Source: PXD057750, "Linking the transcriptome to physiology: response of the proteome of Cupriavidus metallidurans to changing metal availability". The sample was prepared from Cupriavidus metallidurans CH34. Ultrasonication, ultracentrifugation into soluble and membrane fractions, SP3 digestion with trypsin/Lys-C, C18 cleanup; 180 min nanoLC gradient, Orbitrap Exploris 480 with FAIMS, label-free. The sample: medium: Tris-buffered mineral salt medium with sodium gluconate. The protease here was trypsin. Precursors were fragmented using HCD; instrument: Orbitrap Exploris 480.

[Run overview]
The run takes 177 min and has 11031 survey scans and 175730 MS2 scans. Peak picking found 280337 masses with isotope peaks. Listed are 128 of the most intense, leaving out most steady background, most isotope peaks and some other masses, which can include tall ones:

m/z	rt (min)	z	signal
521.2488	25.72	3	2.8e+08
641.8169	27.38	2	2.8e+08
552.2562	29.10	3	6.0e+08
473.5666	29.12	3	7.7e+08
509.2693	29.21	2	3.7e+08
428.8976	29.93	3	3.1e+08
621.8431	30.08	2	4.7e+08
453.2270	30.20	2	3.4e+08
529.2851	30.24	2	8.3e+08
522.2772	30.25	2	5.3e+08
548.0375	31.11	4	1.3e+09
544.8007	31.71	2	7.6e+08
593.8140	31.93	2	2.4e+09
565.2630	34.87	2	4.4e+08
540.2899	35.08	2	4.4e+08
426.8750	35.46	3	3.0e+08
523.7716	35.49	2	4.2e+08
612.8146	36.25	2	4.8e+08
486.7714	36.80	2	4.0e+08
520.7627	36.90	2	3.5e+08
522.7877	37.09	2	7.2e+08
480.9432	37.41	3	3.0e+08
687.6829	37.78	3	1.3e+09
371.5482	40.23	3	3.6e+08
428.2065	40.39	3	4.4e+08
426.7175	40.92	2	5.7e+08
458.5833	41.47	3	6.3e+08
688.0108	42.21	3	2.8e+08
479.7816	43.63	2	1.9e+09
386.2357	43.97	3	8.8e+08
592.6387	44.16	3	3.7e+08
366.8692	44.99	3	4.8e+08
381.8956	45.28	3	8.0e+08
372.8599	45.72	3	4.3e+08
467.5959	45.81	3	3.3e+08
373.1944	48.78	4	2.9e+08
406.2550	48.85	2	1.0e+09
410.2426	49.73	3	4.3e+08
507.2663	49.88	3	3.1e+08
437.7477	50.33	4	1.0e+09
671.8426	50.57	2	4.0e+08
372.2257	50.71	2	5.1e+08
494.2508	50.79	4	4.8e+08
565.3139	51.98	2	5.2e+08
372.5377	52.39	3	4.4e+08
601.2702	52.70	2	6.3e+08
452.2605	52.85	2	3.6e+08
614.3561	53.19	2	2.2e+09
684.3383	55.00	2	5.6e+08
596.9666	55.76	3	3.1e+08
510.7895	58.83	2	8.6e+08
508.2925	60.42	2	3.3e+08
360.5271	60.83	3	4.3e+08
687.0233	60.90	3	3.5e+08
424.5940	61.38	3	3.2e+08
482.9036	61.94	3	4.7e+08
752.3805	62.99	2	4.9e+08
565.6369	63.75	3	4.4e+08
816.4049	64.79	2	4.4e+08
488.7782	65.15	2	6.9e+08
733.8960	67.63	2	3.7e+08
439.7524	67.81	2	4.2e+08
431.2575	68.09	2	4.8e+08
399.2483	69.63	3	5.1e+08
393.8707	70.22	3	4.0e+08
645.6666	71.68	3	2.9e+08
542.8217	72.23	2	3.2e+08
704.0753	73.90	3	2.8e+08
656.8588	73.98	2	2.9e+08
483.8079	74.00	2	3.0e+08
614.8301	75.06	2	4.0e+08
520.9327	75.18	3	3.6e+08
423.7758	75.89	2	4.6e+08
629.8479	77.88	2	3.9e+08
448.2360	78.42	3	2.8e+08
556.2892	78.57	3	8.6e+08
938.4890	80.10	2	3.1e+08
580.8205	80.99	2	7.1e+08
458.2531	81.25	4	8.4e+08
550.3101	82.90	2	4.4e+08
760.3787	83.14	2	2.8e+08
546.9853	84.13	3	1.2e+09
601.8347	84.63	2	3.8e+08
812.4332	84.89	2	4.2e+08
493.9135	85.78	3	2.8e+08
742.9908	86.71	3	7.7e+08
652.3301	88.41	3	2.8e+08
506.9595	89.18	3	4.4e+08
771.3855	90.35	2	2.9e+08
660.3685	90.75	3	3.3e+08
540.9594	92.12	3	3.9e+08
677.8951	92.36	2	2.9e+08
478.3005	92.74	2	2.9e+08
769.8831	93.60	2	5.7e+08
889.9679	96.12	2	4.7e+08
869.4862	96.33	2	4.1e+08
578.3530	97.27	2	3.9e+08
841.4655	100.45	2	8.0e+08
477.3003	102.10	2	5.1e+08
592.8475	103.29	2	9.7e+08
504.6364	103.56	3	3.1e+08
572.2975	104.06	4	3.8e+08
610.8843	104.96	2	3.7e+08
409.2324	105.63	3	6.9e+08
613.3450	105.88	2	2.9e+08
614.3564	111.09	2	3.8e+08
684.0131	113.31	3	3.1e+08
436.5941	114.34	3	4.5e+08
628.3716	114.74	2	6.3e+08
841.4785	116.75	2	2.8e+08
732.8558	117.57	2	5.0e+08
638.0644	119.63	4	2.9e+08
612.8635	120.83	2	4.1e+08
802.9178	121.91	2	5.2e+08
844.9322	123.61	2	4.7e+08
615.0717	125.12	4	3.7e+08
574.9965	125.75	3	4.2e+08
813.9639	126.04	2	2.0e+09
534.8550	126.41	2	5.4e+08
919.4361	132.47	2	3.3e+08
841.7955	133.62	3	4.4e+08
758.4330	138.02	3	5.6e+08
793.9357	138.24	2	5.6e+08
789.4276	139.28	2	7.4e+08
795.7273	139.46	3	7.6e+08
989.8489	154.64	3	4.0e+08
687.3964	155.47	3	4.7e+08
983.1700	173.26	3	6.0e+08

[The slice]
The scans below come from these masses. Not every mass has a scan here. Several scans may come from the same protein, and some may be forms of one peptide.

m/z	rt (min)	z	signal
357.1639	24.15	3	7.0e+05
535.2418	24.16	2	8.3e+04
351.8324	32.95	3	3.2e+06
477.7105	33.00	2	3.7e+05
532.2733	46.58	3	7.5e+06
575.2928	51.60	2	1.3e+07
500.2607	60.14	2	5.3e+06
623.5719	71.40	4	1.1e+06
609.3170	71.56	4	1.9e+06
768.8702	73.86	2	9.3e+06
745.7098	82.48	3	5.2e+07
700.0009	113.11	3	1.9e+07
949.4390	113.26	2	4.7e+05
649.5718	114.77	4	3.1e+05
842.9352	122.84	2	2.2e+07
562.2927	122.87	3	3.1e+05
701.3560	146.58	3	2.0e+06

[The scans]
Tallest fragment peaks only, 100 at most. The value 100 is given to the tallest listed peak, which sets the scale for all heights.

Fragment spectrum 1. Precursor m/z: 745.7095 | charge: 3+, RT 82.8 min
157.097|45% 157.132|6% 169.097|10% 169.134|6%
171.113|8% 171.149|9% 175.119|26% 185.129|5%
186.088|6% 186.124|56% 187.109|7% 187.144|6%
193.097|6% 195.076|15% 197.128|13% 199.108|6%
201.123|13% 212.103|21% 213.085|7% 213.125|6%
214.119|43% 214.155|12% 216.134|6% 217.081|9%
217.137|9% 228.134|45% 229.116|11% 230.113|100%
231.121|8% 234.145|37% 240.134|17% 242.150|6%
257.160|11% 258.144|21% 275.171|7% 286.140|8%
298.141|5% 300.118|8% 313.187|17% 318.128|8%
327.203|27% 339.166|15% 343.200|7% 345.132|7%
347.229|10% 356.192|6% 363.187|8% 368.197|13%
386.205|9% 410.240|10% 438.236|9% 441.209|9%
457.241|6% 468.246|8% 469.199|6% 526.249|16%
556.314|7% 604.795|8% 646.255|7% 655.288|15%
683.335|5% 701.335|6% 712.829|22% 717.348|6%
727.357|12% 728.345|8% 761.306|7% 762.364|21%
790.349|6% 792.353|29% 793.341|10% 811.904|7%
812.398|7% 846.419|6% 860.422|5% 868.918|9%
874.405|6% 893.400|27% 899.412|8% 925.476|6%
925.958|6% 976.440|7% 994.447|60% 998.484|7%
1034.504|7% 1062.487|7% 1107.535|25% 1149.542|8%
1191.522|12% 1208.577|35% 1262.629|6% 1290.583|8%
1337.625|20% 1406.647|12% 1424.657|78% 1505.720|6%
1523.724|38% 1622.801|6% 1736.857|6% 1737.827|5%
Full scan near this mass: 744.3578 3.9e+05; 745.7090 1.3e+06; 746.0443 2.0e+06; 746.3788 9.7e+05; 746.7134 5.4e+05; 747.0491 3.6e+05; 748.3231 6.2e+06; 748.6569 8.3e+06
Potential peptides:
#1 GVTQINVVSETITTHEYESK (prob. 99%)
Ion assignments:
ion	m/z
b2	157.097
internal VS-H2O	169.097
internal NV-CO	186.124
internal VS	187.109
internal VT	201.123
internal TQ-H2O	212.103
internal NV	214.119
internal QI-CO	214.155
y2-H2O	216.134
internal SE	217.081
internal IN	228.134
internal TQ	230.113
y2	234.145
b3-H2O	240.134
internal QI	242.150
b3	258.144
internal SET-H2O	300.118
internal NVV	313.187
internal SET	318.128
internal INV	327.203
internal TQI	343.200
internal QIN	356.192
y3	363.187
b4-H2O	368.197
b4	386.205
internal TQIN	457.241
y4	526.249
y10^2+	604.795
y5	655.288
y12^2+	712.829
y13^2+	762.364
y6	792.353
y14^2+	811.904
y15^2+	868.918
y7	893.400
y16^2+	925.476
y8-H2O	976.440
y8	994.447
y9	1107.535
y10	1208.577
y11	1337.625
y12-H2O	1406.647
y12	1424.657
y13-H2O	1505.720
y13	1523.724
y14	1622.801
y15	1736.857

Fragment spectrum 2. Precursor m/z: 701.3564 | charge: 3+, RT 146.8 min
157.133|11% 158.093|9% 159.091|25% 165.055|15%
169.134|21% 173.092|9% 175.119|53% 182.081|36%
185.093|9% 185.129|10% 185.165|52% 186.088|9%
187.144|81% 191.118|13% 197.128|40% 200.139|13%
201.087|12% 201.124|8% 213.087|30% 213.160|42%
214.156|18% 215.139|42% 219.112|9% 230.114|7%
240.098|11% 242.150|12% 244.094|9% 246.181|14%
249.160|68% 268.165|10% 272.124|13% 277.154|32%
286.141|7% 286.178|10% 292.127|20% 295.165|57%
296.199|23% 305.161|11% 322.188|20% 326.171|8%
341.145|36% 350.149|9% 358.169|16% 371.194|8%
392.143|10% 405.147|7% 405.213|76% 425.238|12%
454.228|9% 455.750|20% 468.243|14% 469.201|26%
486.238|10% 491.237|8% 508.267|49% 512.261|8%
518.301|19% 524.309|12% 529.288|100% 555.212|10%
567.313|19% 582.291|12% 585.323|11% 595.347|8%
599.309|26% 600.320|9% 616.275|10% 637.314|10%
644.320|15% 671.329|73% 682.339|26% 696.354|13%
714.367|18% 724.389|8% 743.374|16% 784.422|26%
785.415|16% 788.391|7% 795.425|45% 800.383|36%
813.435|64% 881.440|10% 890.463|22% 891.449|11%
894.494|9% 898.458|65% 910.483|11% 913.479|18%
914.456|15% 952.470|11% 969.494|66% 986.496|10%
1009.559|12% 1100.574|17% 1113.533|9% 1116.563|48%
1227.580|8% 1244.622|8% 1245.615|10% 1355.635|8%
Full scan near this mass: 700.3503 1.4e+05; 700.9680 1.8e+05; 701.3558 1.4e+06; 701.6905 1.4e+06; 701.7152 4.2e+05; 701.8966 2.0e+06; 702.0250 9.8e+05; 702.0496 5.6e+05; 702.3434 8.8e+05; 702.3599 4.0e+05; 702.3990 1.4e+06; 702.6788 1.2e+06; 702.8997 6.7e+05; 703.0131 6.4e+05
Potential peptides:
#1 LYQLPDQQFANLYWFR (prob. 99%)
Ion assignments:
ion	m/z
y1-NH3	158.093
immonium W	159.091
y1	175.119
a2	249.160
b2	277.154
y2-NH3	305.161
y2	322.188
internal LPD	326.171
internal PDQ	341.145
b3	405.213
internal QLPD	454.228
internal PDQQ	469.201
y3-NH3	491.237
y3	508.267
b4	518.301
internal PDQQF	616.275
y4	671.329
y5	784.422
y6	898.458
y7-NH3	952.470
y7	969.494
b8	986.496
y8	1116.563
y9	1244.622
y9 13C	1245.615

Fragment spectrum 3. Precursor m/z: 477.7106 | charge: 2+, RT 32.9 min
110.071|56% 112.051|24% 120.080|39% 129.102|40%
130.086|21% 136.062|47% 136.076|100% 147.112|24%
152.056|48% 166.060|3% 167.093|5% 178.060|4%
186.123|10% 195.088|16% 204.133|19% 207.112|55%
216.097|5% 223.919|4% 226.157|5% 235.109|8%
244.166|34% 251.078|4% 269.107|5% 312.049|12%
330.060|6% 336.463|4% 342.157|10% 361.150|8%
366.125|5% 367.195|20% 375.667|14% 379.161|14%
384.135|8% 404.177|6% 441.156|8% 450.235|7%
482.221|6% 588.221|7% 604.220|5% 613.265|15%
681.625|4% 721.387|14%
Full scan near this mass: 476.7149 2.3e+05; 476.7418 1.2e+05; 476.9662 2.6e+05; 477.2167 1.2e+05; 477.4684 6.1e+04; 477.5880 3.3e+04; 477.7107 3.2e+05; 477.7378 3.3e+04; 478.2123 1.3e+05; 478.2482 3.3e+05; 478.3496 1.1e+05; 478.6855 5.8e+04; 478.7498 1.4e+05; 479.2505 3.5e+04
Potential peptides:
#1 FGHMDYGK (prob. 99%)
Ion assignments:
ion	m/z
immonium H	110.071
immonium F	120.080
y1-H2O	129.102
y1-NH3	130.086
immonium Y	136.076
y1	147.112
internal GH-CO	167.093
y2-H2O	186.123
internal GH	195.088
y2	204.133
internal HM	269.107
b3	342.157
y3	367.195
y6^2+	375.667
internal HMD	384.135
y7^2+	404.177
internal GHMD	441.156
y4	482.221
b5	588.221
y5	613.265

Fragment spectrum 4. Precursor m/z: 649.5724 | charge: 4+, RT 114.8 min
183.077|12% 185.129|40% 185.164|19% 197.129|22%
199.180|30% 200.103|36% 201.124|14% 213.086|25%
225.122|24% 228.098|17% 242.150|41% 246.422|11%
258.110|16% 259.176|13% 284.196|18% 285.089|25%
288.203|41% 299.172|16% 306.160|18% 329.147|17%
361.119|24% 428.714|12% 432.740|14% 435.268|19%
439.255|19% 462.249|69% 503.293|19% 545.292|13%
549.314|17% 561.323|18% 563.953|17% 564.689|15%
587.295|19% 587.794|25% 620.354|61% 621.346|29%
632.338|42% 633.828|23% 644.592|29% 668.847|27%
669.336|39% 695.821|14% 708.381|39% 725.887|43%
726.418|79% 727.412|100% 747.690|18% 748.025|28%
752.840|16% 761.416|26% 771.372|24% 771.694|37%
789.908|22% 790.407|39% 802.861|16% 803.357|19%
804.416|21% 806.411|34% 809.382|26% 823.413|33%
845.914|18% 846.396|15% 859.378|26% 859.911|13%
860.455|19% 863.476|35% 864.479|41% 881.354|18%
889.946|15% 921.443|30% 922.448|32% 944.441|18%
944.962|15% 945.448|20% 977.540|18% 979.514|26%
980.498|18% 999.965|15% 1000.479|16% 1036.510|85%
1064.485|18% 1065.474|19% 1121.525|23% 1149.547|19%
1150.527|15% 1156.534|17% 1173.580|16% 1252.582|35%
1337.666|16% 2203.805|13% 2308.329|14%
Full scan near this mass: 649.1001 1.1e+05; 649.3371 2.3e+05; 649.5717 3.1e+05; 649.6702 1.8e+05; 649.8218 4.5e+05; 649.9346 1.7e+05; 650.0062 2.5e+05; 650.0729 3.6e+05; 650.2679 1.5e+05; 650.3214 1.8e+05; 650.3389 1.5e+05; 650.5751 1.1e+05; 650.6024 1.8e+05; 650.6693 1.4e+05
Potential peptides:
#1 AVLAIEDDRFYEHGGVDFVGVMR (prob. 98%)
Ion assignments:
ion	m/z
b3	284.196
y2	306.160
y4	462.249
y5	561.323
y11^2+	587.295
y11^2+ 13C	587.794
y6	708.381
y19^3+	747.690
y19^3+ 13C	748.025
y20^3+	771.372
y7	823.413
b17^2+	944.441
y9	979.514
y17^2+	999.965
y10	1036.510
y18^2+	1064.485
y20^2+	1156.534
y11	1173.580

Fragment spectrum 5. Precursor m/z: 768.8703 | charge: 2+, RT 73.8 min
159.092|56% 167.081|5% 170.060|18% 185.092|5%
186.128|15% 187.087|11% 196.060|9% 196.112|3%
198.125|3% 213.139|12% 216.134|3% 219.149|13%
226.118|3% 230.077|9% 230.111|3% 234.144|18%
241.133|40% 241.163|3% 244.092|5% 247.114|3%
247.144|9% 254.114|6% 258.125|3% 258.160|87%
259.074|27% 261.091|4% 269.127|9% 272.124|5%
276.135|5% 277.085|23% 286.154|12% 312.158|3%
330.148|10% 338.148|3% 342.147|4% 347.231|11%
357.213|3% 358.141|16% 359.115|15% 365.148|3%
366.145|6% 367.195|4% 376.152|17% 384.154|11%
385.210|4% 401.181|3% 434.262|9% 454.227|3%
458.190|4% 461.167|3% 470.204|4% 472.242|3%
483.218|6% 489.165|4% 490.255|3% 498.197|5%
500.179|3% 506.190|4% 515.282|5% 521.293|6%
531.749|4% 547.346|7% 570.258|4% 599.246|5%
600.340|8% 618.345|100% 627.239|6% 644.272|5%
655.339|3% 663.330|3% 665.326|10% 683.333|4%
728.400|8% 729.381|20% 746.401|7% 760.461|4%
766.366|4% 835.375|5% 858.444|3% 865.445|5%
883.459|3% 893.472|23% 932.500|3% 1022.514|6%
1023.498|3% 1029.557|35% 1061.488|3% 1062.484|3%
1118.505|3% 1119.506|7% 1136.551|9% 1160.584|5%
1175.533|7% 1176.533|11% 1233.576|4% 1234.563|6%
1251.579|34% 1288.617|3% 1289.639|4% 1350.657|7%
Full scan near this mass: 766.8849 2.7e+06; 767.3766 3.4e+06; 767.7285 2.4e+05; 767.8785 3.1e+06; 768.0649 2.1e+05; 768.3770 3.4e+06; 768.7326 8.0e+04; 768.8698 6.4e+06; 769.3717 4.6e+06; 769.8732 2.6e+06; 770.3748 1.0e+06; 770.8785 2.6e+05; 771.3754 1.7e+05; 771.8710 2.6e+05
Potential peptides:
#1 WVDNEFQPSSLSK (prob. 99%)
Ion assignments:
ion	m/z
immonium W	159.092
internal PS-H2O	167.081
internal PS	185.092
internal QP-CO	198.125
y2-H2O	216.134
internal QP	226.118
internal DN	230.077
y2	234.144
internal NE	244.092
internal PSS-H2O	254.114
a2	258.160
internal PSS	272.124
internal FQ	276.135
b2	286.154
y3	347.231
internal PSSL	385.210
b3	401.181
y4	434.262
internal VDNE	458.190
internal PSSLS	472.242
b4-NH3	498.197
internal DNEF	506.190
y5	521.293
y6-H2O	600.340
y6	618.345
b5-NH3	627.239
b5	644.272
y7-H2O	728.400
y7-NH3	729.381
y7	746.401
y8	893.472
y9	1022.514
y10	1136.551
y11-H2O	1233.576
y11-NH3	1234.563
y11	1251.579
y12	1350.657

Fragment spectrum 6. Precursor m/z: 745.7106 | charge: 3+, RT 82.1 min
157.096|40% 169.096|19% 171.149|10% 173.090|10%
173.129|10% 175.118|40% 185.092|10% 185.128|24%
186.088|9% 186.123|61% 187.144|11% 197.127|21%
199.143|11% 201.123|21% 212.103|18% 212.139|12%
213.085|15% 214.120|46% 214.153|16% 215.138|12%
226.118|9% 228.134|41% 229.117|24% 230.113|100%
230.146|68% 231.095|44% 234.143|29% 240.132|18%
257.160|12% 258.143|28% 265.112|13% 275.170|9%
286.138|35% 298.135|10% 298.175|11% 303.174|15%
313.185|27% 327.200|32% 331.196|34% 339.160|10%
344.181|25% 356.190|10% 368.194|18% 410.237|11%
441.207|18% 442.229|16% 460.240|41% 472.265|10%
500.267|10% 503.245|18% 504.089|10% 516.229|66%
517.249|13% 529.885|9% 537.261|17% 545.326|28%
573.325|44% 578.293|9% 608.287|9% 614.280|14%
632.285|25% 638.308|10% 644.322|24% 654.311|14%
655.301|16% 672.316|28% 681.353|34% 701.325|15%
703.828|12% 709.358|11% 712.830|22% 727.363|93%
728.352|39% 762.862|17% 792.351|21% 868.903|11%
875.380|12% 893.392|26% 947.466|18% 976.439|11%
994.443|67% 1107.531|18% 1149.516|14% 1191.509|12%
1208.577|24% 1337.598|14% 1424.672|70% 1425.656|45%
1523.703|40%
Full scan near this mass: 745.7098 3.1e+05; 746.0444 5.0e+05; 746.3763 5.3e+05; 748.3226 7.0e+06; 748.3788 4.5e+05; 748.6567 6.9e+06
Same precursor as scan 1. The peaks in common include scan 1's y7, y8, y9, y10, y11, y12, y12^2+ and y13.
Potential peptides:
#1 GVTQINVVSETITTHEYESK (prob. 99%)
Ion assignments:
ion	m/z
b2	157.096
y3-H2O^2+	173.090
a3	230.146
y2	234.143
b3-H2O	240.132
b3	258.143
internal NVV	313.185
internal INV	327.200
internal ETI	344.181
internal QIN	356.190
b4-H2O	368.194
y5	655.301
y12-H2O^2+	703.828
y12^2+	712.830
y6	792.351
y7-H2O	875.380
y7	893.392
y8-H2O	976.439
y8	994.443
y9	1107.531
y10	1208.577
y11	1337.598
y12	1424.672
y13	1523.703

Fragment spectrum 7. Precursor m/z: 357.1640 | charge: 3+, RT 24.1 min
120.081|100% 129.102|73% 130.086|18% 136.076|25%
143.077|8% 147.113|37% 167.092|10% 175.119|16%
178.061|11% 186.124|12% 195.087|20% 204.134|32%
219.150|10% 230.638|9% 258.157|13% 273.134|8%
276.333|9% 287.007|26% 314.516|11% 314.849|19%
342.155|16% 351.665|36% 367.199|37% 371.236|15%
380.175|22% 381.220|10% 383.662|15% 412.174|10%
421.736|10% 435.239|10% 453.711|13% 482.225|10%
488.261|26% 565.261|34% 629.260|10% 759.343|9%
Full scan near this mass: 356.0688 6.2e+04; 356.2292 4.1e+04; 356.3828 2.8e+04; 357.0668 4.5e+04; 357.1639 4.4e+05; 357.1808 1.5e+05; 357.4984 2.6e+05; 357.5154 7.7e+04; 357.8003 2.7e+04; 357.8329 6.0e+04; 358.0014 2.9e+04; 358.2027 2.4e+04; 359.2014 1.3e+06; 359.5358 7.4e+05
Against scan 3, this peptide measures about 115.06 Da heavier. Shared peaks include scan 3's y1, y2, y3 and y4.
Potential peptides:
#1 VFGHM(ox)DYGK (prob. 99%)
Ion assignments:
ion	m/z
immonium F	120.081
y1-H2O	129.102
y1-NH3	130.086
immonium Y	136.076
y1	147.113
internal GH-CO	167.092
y2-H2O	186.124
internal GH	195.087
y2	204.134
a2	219.150
internal FGH	342.155
y6-CH4SO^2+	351.665
y3	367.199
y7-CH4SO^2+	380.175
y6^2+	383.662
y7^2+	412.174
y4	482.225
y5-CH4SO	565.261
y5	629.260
y7-CH4SO	759.343

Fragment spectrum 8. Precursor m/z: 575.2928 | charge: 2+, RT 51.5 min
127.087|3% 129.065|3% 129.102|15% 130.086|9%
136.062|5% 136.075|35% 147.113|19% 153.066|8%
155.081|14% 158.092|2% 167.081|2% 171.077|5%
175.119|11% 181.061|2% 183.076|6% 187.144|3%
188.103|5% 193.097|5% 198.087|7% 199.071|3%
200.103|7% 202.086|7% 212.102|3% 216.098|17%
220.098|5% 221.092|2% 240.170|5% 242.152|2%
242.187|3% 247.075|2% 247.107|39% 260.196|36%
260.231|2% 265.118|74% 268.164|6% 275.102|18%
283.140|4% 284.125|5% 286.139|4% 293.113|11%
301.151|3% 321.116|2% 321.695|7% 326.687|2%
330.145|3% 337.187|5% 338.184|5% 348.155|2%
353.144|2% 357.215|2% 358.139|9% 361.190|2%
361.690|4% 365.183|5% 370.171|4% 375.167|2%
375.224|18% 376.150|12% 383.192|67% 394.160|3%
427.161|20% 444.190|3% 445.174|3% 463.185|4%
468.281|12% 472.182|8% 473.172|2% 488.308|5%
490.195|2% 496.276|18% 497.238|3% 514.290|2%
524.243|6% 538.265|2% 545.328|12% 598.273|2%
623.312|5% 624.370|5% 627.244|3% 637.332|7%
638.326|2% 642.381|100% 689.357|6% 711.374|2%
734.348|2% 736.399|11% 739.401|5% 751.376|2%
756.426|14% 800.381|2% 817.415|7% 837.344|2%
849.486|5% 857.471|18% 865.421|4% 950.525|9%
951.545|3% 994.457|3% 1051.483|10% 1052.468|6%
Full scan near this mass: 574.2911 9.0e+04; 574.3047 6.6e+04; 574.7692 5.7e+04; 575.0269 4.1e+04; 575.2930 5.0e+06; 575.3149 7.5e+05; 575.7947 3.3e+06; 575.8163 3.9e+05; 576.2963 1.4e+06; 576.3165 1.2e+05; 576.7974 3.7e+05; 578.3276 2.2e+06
Potential peptides:
#1 EYTNPGIDIK (prob. 99%)
Ion assignments:
ion	m/z
internal PG-CO	127.087
y1-H2O	129.102
y1-NH3	130.086
immonium Y	136.075
y1	147.113
internal PG	155.081
internal TN-CO	188.103
internal TN-H2O	198.087
internal NP	212.102
internal TN	216.098
y2-H2O	242.187
y2	260.196
a2	265.118
internal PGI	268.164
b2-H2O	275.102
internal GID	286.139
b2	293.113
y6^2+	321.695
y3-H2O	357.215
internal TNPG	370.171
y3	375.224
b3-H2O	376.150
internal PGID	383.192
b3	394.160
y4	488.308
b4-H2O	490.195
internal PGIDI	496.276
y5	545.328
y6-H2O	624.370
y6	642.381
y7-NH3	739.401
y7	756.426
y8	857.471
Probably mixed in: AQTIVVAEYR/2 at m/z 575.32, with y1 175.119, b2 200.103, b3 301.151, y2 338.184, y4 538.265, y5 637.332, y6 736.399, y7 849.486, y8 950.525

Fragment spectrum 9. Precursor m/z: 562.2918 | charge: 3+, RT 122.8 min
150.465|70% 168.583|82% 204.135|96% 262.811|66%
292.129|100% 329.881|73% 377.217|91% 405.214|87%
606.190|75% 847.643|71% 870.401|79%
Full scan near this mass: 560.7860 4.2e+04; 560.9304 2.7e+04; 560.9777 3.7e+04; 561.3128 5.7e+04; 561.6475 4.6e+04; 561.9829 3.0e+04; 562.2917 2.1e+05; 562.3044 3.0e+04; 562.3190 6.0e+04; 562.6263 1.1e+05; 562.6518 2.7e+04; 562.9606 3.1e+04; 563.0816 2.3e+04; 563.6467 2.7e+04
Potential peptides:
#1 YGAILPLSDYMTGVGK (prob. 90%)
Ion assignments:
ion	m/z
y2	204.135
b3	292.129
a4	377.217
b4	405.214
y8	870.401

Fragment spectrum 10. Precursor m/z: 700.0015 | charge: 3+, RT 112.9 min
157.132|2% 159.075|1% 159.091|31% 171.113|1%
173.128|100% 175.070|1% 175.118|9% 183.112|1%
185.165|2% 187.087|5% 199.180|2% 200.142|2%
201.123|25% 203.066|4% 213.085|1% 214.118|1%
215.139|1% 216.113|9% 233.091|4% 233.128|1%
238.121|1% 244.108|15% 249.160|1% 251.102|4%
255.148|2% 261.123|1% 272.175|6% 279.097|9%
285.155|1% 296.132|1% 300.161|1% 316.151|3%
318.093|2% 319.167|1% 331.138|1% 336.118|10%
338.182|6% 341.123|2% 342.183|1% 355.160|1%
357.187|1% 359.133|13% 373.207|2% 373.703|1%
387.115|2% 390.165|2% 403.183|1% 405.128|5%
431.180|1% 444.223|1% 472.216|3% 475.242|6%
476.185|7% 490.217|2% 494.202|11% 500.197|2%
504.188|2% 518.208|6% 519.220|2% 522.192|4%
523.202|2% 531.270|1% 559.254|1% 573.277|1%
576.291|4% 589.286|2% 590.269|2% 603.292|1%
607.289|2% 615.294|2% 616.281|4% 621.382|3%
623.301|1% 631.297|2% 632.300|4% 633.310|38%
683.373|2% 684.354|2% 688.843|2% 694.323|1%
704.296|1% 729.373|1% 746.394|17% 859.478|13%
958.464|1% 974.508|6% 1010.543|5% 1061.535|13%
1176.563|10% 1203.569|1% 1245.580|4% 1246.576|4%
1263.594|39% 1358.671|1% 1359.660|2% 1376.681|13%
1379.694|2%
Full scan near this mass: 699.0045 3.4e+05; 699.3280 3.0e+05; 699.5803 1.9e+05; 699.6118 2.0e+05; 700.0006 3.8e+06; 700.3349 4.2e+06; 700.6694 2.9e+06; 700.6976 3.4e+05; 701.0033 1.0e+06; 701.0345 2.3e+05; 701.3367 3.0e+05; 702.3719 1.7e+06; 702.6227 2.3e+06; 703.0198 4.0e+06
Potential peptides:
#1 SIYDGWISDSDLIGTHYR (prob. 99%)
Ion assignments:
ion	m/z
internal GT	159.075
immonium W	159.091
internal IG	171.113
a2	173.128
internal SD-CO	175.070
y1	175.118
b2-H2O	183.112
b2	201.123
internal SD	203.066
internal GW-CO	216.113
y3^2+	238.121
internal GW	244.108
internal YD-CO	251.102
internal YD	279.097
internal ISD	316.151
internal DSD	318.093
internal YDG	336.118
y2	338.182
internal DGW	359.133
y6^2+	373.703
internal ISDS	403.183
internal SDSD	405.128
internal DSDL	431.180
internal GWIS	444.223
internal DGWI	472.216
y3	475.242
y9^2+	531.270
y4	576.291
y5-H2O	615.294
y5-NH3	616.281
y11-H2O^2+	623.301
y11^2+	632.300
y5	633.310
y12^2+	688.843
precursor-NH3^3+	694.323
b6-H2O	704.296
y6-NH3	729.373
y6	746.394
y7	859.478
y8	974.508
y9	1061.535
y10	1176.563
y11-H2O	1245.580
y11-NH3	1246.576
y11	1263.594
y12-H2O	1358.671
y12-NH3	1359.660
y12	1376.681

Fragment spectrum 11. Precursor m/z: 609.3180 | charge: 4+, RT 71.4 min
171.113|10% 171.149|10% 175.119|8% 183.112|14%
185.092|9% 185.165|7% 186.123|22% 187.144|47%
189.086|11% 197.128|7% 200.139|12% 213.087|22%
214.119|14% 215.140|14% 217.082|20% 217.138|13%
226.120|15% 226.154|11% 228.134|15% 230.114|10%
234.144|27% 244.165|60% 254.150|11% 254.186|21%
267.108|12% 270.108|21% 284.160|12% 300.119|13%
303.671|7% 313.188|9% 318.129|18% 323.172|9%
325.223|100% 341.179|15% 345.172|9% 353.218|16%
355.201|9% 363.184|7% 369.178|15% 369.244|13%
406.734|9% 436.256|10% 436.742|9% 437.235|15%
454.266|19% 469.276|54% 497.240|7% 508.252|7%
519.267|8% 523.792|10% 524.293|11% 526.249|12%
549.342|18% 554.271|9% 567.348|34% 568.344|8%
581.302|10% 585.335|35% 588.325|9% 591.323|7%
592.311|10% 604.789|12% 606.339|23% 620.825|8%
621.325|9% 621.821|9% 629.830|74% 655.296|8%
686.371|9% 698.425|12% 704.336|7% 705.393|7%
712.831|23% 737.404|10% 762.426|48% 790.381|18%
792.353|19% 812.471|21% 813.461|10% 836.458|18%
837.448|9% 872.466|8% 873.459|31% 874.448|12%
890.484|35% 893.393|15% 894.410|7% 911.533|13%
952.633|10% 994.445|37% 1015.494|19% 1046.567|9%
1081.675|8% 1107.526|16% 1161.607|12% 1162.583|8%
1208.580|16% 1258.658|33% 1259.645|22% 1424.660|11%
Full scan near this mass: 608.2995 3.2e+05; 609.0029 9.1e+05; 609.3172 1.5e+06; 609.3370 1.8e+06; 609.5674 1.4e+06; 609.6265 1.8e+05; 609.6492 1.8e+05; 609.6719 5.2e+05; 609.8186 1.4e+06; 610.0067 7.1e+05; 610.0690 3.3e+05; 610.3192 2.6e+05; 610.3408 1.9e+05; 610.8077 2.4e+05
Relative to scan 6, the neutral mass is about 199.13 Da heavier. Shared peaks include that scan's y5, y6, y7, y8, y9, y10, y12 and y12^2+.
Potential peptides:
#1 AKGVTQINVVSETITTHEYESK (prob. 99%)
Ion assignments:
ion	m/z
b2-NH3	183.112
b2	200.139
y2	234.144
internal SET-H2O	300.119
internal NVV	313.188
internal SET	318.129
y3-H2O	345.172
y3	363.184
b8^2+	406.734
y4	526.249
y9^2+	554.271
b6	585.335
y10^2+	604.789
y5	655.296
b7	698.425
y12^2+	712.831
b15-H2O^2+	762.426
y6	792.353
b8	812.471
b17^2+	890.484
y7	893.393
b9	911.533
y8	994.445
y9	1107.526
y10	1208.580
y12	1424.660

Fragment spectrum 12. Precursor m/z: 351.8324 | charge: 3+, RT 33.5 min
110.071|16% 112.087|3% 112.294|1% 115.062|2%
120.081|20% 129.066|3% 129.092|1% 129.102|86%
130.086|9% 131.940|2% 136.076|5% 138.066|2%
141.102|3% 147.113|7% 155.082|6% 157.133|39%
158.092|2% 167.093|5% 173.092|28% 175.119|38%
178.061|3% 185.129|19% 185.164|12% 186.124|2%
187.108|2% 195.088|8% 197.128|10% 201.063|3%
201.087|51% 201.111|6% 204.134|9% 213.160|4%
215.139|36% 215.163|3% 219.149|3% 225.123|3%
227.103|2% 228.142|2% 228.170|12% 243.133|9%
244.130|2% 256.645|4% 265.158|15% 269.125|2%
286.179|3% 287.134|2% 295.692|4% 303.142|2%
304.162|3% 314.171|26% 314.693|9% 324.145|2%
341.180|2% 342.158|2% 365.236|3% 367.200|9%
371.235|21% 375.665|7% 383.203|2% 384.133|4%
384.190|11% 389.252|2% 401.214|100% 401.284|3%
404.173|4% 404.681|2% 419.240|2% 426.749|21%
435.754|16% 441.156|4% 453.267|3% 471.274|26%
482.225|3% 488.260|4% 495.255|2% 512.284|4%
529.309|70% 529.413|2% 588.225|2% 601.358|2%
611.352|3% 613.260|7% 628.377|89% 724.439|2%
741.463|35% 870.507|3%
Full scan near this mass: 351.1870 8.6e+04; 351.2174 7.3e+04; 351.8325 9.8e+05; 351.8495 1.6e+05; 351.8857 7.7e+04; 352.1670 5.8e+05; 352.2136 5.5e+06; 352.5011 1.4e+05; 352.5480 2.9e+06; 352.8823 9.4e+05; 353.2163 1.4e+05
Compared with scan 7, this peptide measures about 15.99 Da lighter. Shared peaks include scan 7's y1, y2, y3 and y4. Moved by the same mass, divided by the ion's charge: scan 7's y5 to 613.260, y6^2+ to 375.665, y7^2+ to 404.173.
Potential peptides:
#1 VFGHMDYGK (prob. 90%)
Ion assignments:
ion	m/z
immonium H	110.071
immonium F	120.081
y1-H2O	129.102
y1-NH3	130.086
immonium Y	136.076
y1	147.113
y2-H2O	186.124
y2-NH3	187.108
y2	204.134
a2	219.149
b3	304.162
y3	367.200
y6^2+	375.665
y7^2+	404.173
y4	482.225
y5	613.260
Probably mixed in: LAEIVKPER/3 at m/z 352.21, with y1 175.119, b2 185.129, b3 314.171, y3 401.214, y4 529.309, y5 628.377, y6 741.463, y7 870.507

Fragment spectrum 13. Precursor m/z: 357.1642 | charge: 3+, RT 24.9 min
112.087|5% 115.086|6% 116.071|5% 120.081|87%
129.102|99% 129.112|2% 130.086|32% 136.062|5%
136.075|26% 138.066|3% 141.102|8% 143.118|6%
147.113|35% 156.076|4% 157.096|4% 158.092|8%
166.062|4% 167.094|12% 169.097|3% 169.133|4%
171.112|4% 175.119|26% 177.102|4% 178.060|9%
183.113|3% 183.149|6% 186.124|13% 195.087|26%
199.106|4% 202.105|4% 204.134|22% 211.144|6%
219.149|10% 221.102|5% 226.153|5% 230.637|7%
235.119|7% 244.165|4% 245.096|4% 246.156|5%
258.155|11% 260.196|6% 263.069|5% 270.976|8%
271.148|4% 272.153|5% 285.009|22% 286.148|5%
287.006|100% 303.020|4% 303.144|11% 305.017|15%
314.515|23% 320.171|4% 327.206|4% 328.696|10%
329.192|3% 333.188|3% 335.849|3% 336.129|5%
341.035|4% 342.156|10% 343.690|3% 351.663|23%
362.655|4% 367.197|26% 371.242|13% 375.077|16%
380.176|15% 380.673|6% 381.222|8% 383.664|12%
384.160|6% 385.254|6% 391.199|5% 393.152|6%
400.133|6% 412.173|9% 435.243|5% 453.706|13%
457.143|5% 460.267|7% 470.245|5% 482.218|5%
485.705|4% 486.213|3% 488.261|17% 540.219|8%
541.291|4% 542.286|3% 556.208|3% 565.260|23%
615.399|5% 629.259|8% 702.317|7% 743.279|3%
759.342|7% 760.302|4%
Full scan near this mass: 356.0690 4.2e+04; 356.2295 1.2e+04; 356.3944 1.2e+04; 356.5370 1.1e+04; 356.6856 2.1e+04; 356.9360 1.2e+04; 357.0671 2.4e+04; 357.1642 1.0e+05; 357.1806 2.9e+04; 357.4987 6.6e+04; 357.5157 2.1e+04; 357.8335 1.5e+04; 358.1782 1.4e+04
The same precursor as scan 7. Shared peaks include that scan's y1, y2, y3, y5, y6^2+ and y7^2+.
Potential peptides:
#1 VFGHM(ox)DYGK (prob. 99%)
Ion assignments:
ion	m/z
immonium F	120.081
y1-H2O	129.102
y1-NH3	130.086
immonium Y	136.075
y1	147.113
y2-H2O	186.124
y2	204.134
a2	219.149
internal FGH	342.156
y6-CH4SO^2+	351.663
y3	367.197
y7-CH4SO^2+	380.176
y6^2+	383.664
y7^2+	412.173
y8-CH4SO^2+	453.706
y8^2+	485.705
y5-CH4SO	565.260
y5	629.259
y6-CH4SO	702.317
y7-CH4SO	759.342

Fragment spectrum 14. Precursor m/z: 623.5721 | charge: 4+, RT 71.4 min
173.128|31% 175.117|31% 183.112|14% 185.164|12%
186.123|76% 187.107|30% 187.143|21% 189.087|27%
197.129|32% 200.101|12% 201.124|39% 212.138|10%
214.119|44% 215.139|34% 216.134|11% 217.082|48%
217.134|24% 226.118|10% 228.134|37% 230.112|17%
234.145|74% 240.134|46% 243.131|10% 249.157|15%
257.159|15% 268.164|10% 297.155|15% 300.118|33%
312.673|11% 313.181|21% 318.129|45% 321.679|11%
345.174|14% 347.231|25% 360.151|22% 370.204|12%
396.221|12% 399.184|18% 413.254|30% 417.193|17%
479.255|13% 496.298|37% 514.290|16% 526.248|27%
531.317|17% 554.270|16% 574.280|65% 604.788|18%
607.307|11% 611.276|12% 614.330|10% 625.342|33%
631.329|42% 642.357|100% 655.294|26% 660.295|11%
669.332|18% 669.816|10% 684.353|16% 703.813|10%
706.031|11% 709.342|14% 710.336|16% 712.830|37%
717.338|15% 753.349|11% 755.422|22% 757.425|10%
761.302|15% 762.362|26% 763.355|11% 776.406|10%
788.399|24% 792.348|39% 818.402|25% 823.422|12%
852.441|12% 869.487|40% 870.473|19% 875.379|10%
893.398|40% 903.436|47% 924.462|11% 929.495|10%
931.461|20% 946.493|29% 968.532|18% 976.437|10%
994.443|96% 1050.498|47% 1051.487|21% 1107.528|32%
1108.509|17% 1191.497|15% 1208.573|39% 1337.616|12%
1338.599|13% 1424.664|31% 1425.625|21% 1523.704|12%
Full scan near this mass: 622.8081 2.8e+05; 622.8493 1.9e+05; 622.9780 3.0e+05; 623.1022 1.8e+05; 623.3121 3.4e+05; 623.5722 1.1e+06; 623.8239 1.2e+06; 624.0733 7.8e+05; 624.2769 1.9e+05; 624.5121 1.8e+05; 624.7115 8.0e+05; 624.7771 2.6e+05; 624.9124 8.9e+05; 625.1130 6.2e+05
Relative to scan 11, the neutral mass is about 57.02 Da heavier. Shared peaks include scan 11's y7, y8, y9, y9^2+, y10, y10^2+, y12 and y12^2+. Moved by the same mass: scan 11's b2 to 257.159, b6 to 642.357, b8 to 869.487.
Potential peptides:
#1 AK(cam)GVTQINVVSETITTHEYESK (prob. 80%)
#2 (cam)-AKGVTQINVVSETITTHEYESK (prob. 5%)
Ion assignments, assuming the first:
ion	m/z
internal VT-CO	173.128
internal VT-H2O	183.112
internal NV-CO	186.123
internal VS	187.107
internal TI-CO	187.143
internal SE-CO	189.087
internal TI-H2O	197.129
internal VT	201.124
internal NV	214.119
internal TI	215.139
y2-H2O	216.134
internal SE	217.082
internal IN	228.134
internal TQ	230.112
y2	234.145
b2-NH3	240.134
b2	257.159
b3-NH3	297.155
internal SET-H2O	300.118
b6-H2O^2+	312.673
internal SET	318.129
b6^2+	321.679
y3-H2O	345.174
b4-NH3	396.221
b4	413.254
internal VSET	417.193
b5	514.290
y4	526.248
y9^2+	554.270
y10^2+	604.788
b6	642.357
y5	655.294
b13-NH3^2+	684.353
y12-H2O^2+	703.813
y12^2+	712.830
y13-H2O^2+	753.349
y13^2+	762.362
y6	792.348
b8-NH3	852.441
b8	869.487
y7-H2O	875.379
y7	893.398
y8-H2O	976.437
y8	994.443
y9	1107.528
y10	1208.573
y11	1337.616
y12	1424.664
y13	1523.704

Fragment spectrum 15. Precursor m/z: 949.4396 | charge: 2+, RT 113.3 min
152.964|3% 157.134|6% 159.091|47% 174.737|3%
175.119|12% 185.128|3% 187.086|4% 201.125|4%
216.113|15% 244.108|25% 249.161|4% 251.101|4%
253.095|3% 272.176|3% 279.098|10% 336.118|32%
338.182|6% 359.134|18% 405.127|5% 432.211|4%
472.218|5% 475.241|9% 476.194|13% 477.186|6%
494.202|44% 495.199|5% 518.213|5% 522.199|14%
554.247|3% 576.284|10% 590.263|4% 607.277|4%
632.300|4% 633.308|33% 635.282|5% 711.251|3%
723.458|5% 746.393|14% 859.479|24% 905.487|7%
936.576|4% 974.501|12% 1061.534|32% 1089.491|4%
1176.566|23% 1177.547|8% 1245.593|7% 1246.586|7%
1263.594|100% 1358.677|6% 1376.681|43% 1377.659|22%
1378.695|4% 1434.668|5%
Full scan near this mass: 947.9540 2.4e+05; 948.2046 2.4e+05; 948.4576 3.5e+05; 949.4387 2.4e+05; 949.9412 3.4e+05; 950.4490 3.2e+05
Against scan 10, the neutral mass is about 200.12 Da lighter. The peaks in common include that scan's y6, y7, y8, y9, y10, y11, y11^2+ and y12.
Potential peptides:
#1 YDGWISDSDLIGTHYR (prob. 99%)
Ion assignments:
ion	m/z
immonium W	159.091
y1	175.119
internal IS	201.125
internal GW-CO	216.113
internal GW	244.108
a2	251.101
b2	279.098
b3	336.118
y2	338.182
internal DGW	359.134
internal SDSD	405.127
internal DGWI	472.218
y3	475.241
a4	494.202
b4	522.199
y4	576.284
y11^2+	632.300
y5	633.308
b5	635.282
y6	746.393
y7	859.479
y8	974.501
y9	1061.534
y10	1176.566
y11-H2O	1245.593
y11-H2O 13C	1246.586
y11	1263.594
y12-H2O	1358.677
y12	1376.681

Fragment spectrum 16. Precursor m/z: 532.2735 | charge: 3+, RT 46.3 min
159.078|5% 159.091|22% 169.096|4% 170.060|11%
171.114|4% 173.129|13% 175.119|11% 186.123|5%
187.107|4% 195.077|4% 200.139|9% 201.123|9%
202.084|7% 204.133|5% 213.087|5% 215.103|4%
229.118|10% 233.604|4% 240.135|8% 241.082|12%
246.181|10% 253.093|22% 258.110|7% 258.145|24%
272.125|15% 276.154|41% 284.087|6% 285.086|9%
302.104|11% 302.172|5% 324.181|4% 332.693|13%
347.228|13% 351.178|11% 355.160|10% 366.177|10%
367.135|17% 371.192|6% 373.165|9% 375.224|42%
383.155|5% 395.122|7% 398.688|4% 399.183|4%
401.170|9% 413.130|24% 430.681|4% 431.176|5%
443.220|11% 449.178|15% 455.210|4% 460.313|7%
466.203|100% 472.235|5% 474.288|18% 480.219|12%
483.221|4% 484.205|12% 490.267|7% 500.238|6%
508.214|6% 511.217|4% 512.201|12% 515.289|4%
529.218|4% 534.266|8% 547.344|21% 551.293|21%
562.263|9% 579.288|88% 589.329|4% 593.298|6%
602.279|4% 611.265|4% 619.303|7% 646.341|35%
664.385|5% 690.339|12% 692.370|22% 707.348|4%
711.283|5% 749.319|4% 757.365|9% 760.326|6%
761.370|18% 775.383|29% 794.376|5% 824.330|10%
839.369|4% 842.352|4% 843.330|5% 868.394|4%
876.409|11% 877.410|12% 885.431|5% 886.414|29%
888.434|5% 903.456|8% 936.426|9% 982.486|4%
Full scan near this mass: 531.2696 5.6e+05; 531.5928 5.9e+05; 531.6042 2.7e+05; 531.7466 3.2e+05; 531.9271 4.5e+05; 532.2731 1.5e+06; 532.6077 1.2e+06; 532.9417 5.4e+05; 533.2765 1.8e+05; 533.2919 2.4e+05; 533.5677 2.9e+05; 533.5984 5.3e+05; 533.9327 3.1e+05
Potential peptides:
#1 VNHDIIQEGDVVEK (prob. 99%)
Ion assignments:
ion	m/z
a2	186.123
internal DV-CO	187.107
internal DI-CO	201.123
internal DV	215.103
internal DI	229.118
b4^2+	233.604
internal HD	253.093
internal QE	258.110
y2-H2O	258.145
internal GDV	272.125
y2	276.154
b3	351.178
internal HDI	366.177
internal NHD	367.135
internal IQE	371.192
y3	375.224
internal EGDV	401.170
y8-H2O^2+	443.220
b4-NH3	449.178
b4	466.203
y4	474.288
internal NHDI	480.219
a5	551.293
b5-NH3	562.263
b5	579.288
y5	589.329
b11-NH3^2+	602.279
y6	646.341
b6	692.370
y7-H2O	757.365
y7	775.383
y8-H2O	885.431
y8-NH3	886.414
y8	903.456

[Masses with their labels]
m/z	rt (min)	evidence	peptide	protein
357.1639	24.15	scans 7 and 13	VFGHM(ox)DYGK	ABC-type sugar transporter, periplasmic component, probable sugar binding (Q1LL68)
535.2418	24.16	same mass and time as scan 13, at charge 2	VFGHM(ox)DYGK	ABC-type sugar transporter, periplasmic component, probable sugar binding (Q1LL68)
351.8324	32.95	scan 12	VFGHMDYGK	ABC-type sugar transporter, periplasmic component, probable sugar binding (Q1LL68)
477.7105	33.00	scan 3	FGHMDYGK	ABC-type sugar transporter, periplasmic component, probable sugar binding (Q1LL68)
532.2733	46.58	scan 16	VNHDIIQEGDVVEK	ABC-type sugar transporter, periplasmic component, probable sugar binding (Q1LL68)
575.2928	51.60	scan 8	EYTNPGIDIK	ABC-type sugar transporter, periplasmic component, probable sugar binding (Q1LL68)
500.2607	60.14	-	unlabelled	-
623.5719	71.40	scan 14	AK(cam)GVTQINVVSETITTHEYESK (site uncertain)	ABC-type sugar transporter, periplasmic component, probable sugar binding (Q1LL68)
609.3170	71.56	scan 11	AKGVTQINVVSETITTHEYESK	ABC-type sugar transporter, periplasmic component, probable sugar binding (Q1LL68)
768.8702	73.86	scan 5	WVDNEFQPSSLSK	ABC-type sugar transporter, periplasmic component, probable sugar binding (Q1LL68)
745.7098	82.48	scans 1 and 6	GVTQINVVSETITTHEYESK	ABC-type sugar transporter, periplasmic component, probable sugar binding (Q1LL68)
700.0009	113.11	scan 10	SIYDGWISDSDLIGTHYR	ABC-type sugar transporter, periplasmic component, probable sugar binding (Q1LL68)
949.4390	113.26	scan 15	YDGWISDSDLIGTHYR	ABC-type sugar transporter, periplasmic component, probable sugar binding (Q1LL68)
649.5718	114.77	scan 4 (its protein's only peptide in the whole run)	AVLAIEDDRFYEHGGVDFVGVMR	mrcA (rests on one peptide)
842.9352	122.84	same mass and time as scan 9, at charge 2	YGAILPLSDYMTGVGK	ABC-type sugar transporter, periplasmic component, probable sugar binding (Q1LL68)
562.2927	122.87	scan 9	YGAILPLSDYMTGVGK	ABC-type sugar transporter, periplasmic component, probable sugar binding (Q1LL68)
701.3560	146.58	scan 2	LYQLPDQQFANLYWFR	ABC-type sugar transporter, periplasmic component, probable sugar binding (Q1LL68)

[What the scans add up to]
- Scans 1, 2, 3, 5, 6, 7, 8, 9, 10, 11, 12, 13, 14, 15 and 16: 11 peptides of ABC-type sugar transporter, periplasmic component, probable sugar binding (Rmet_2229, Q1LL68). These scans cover residues 34-46, 65-86, 100-113, 123-166, 181-196 and 245-253 of its 580 residues.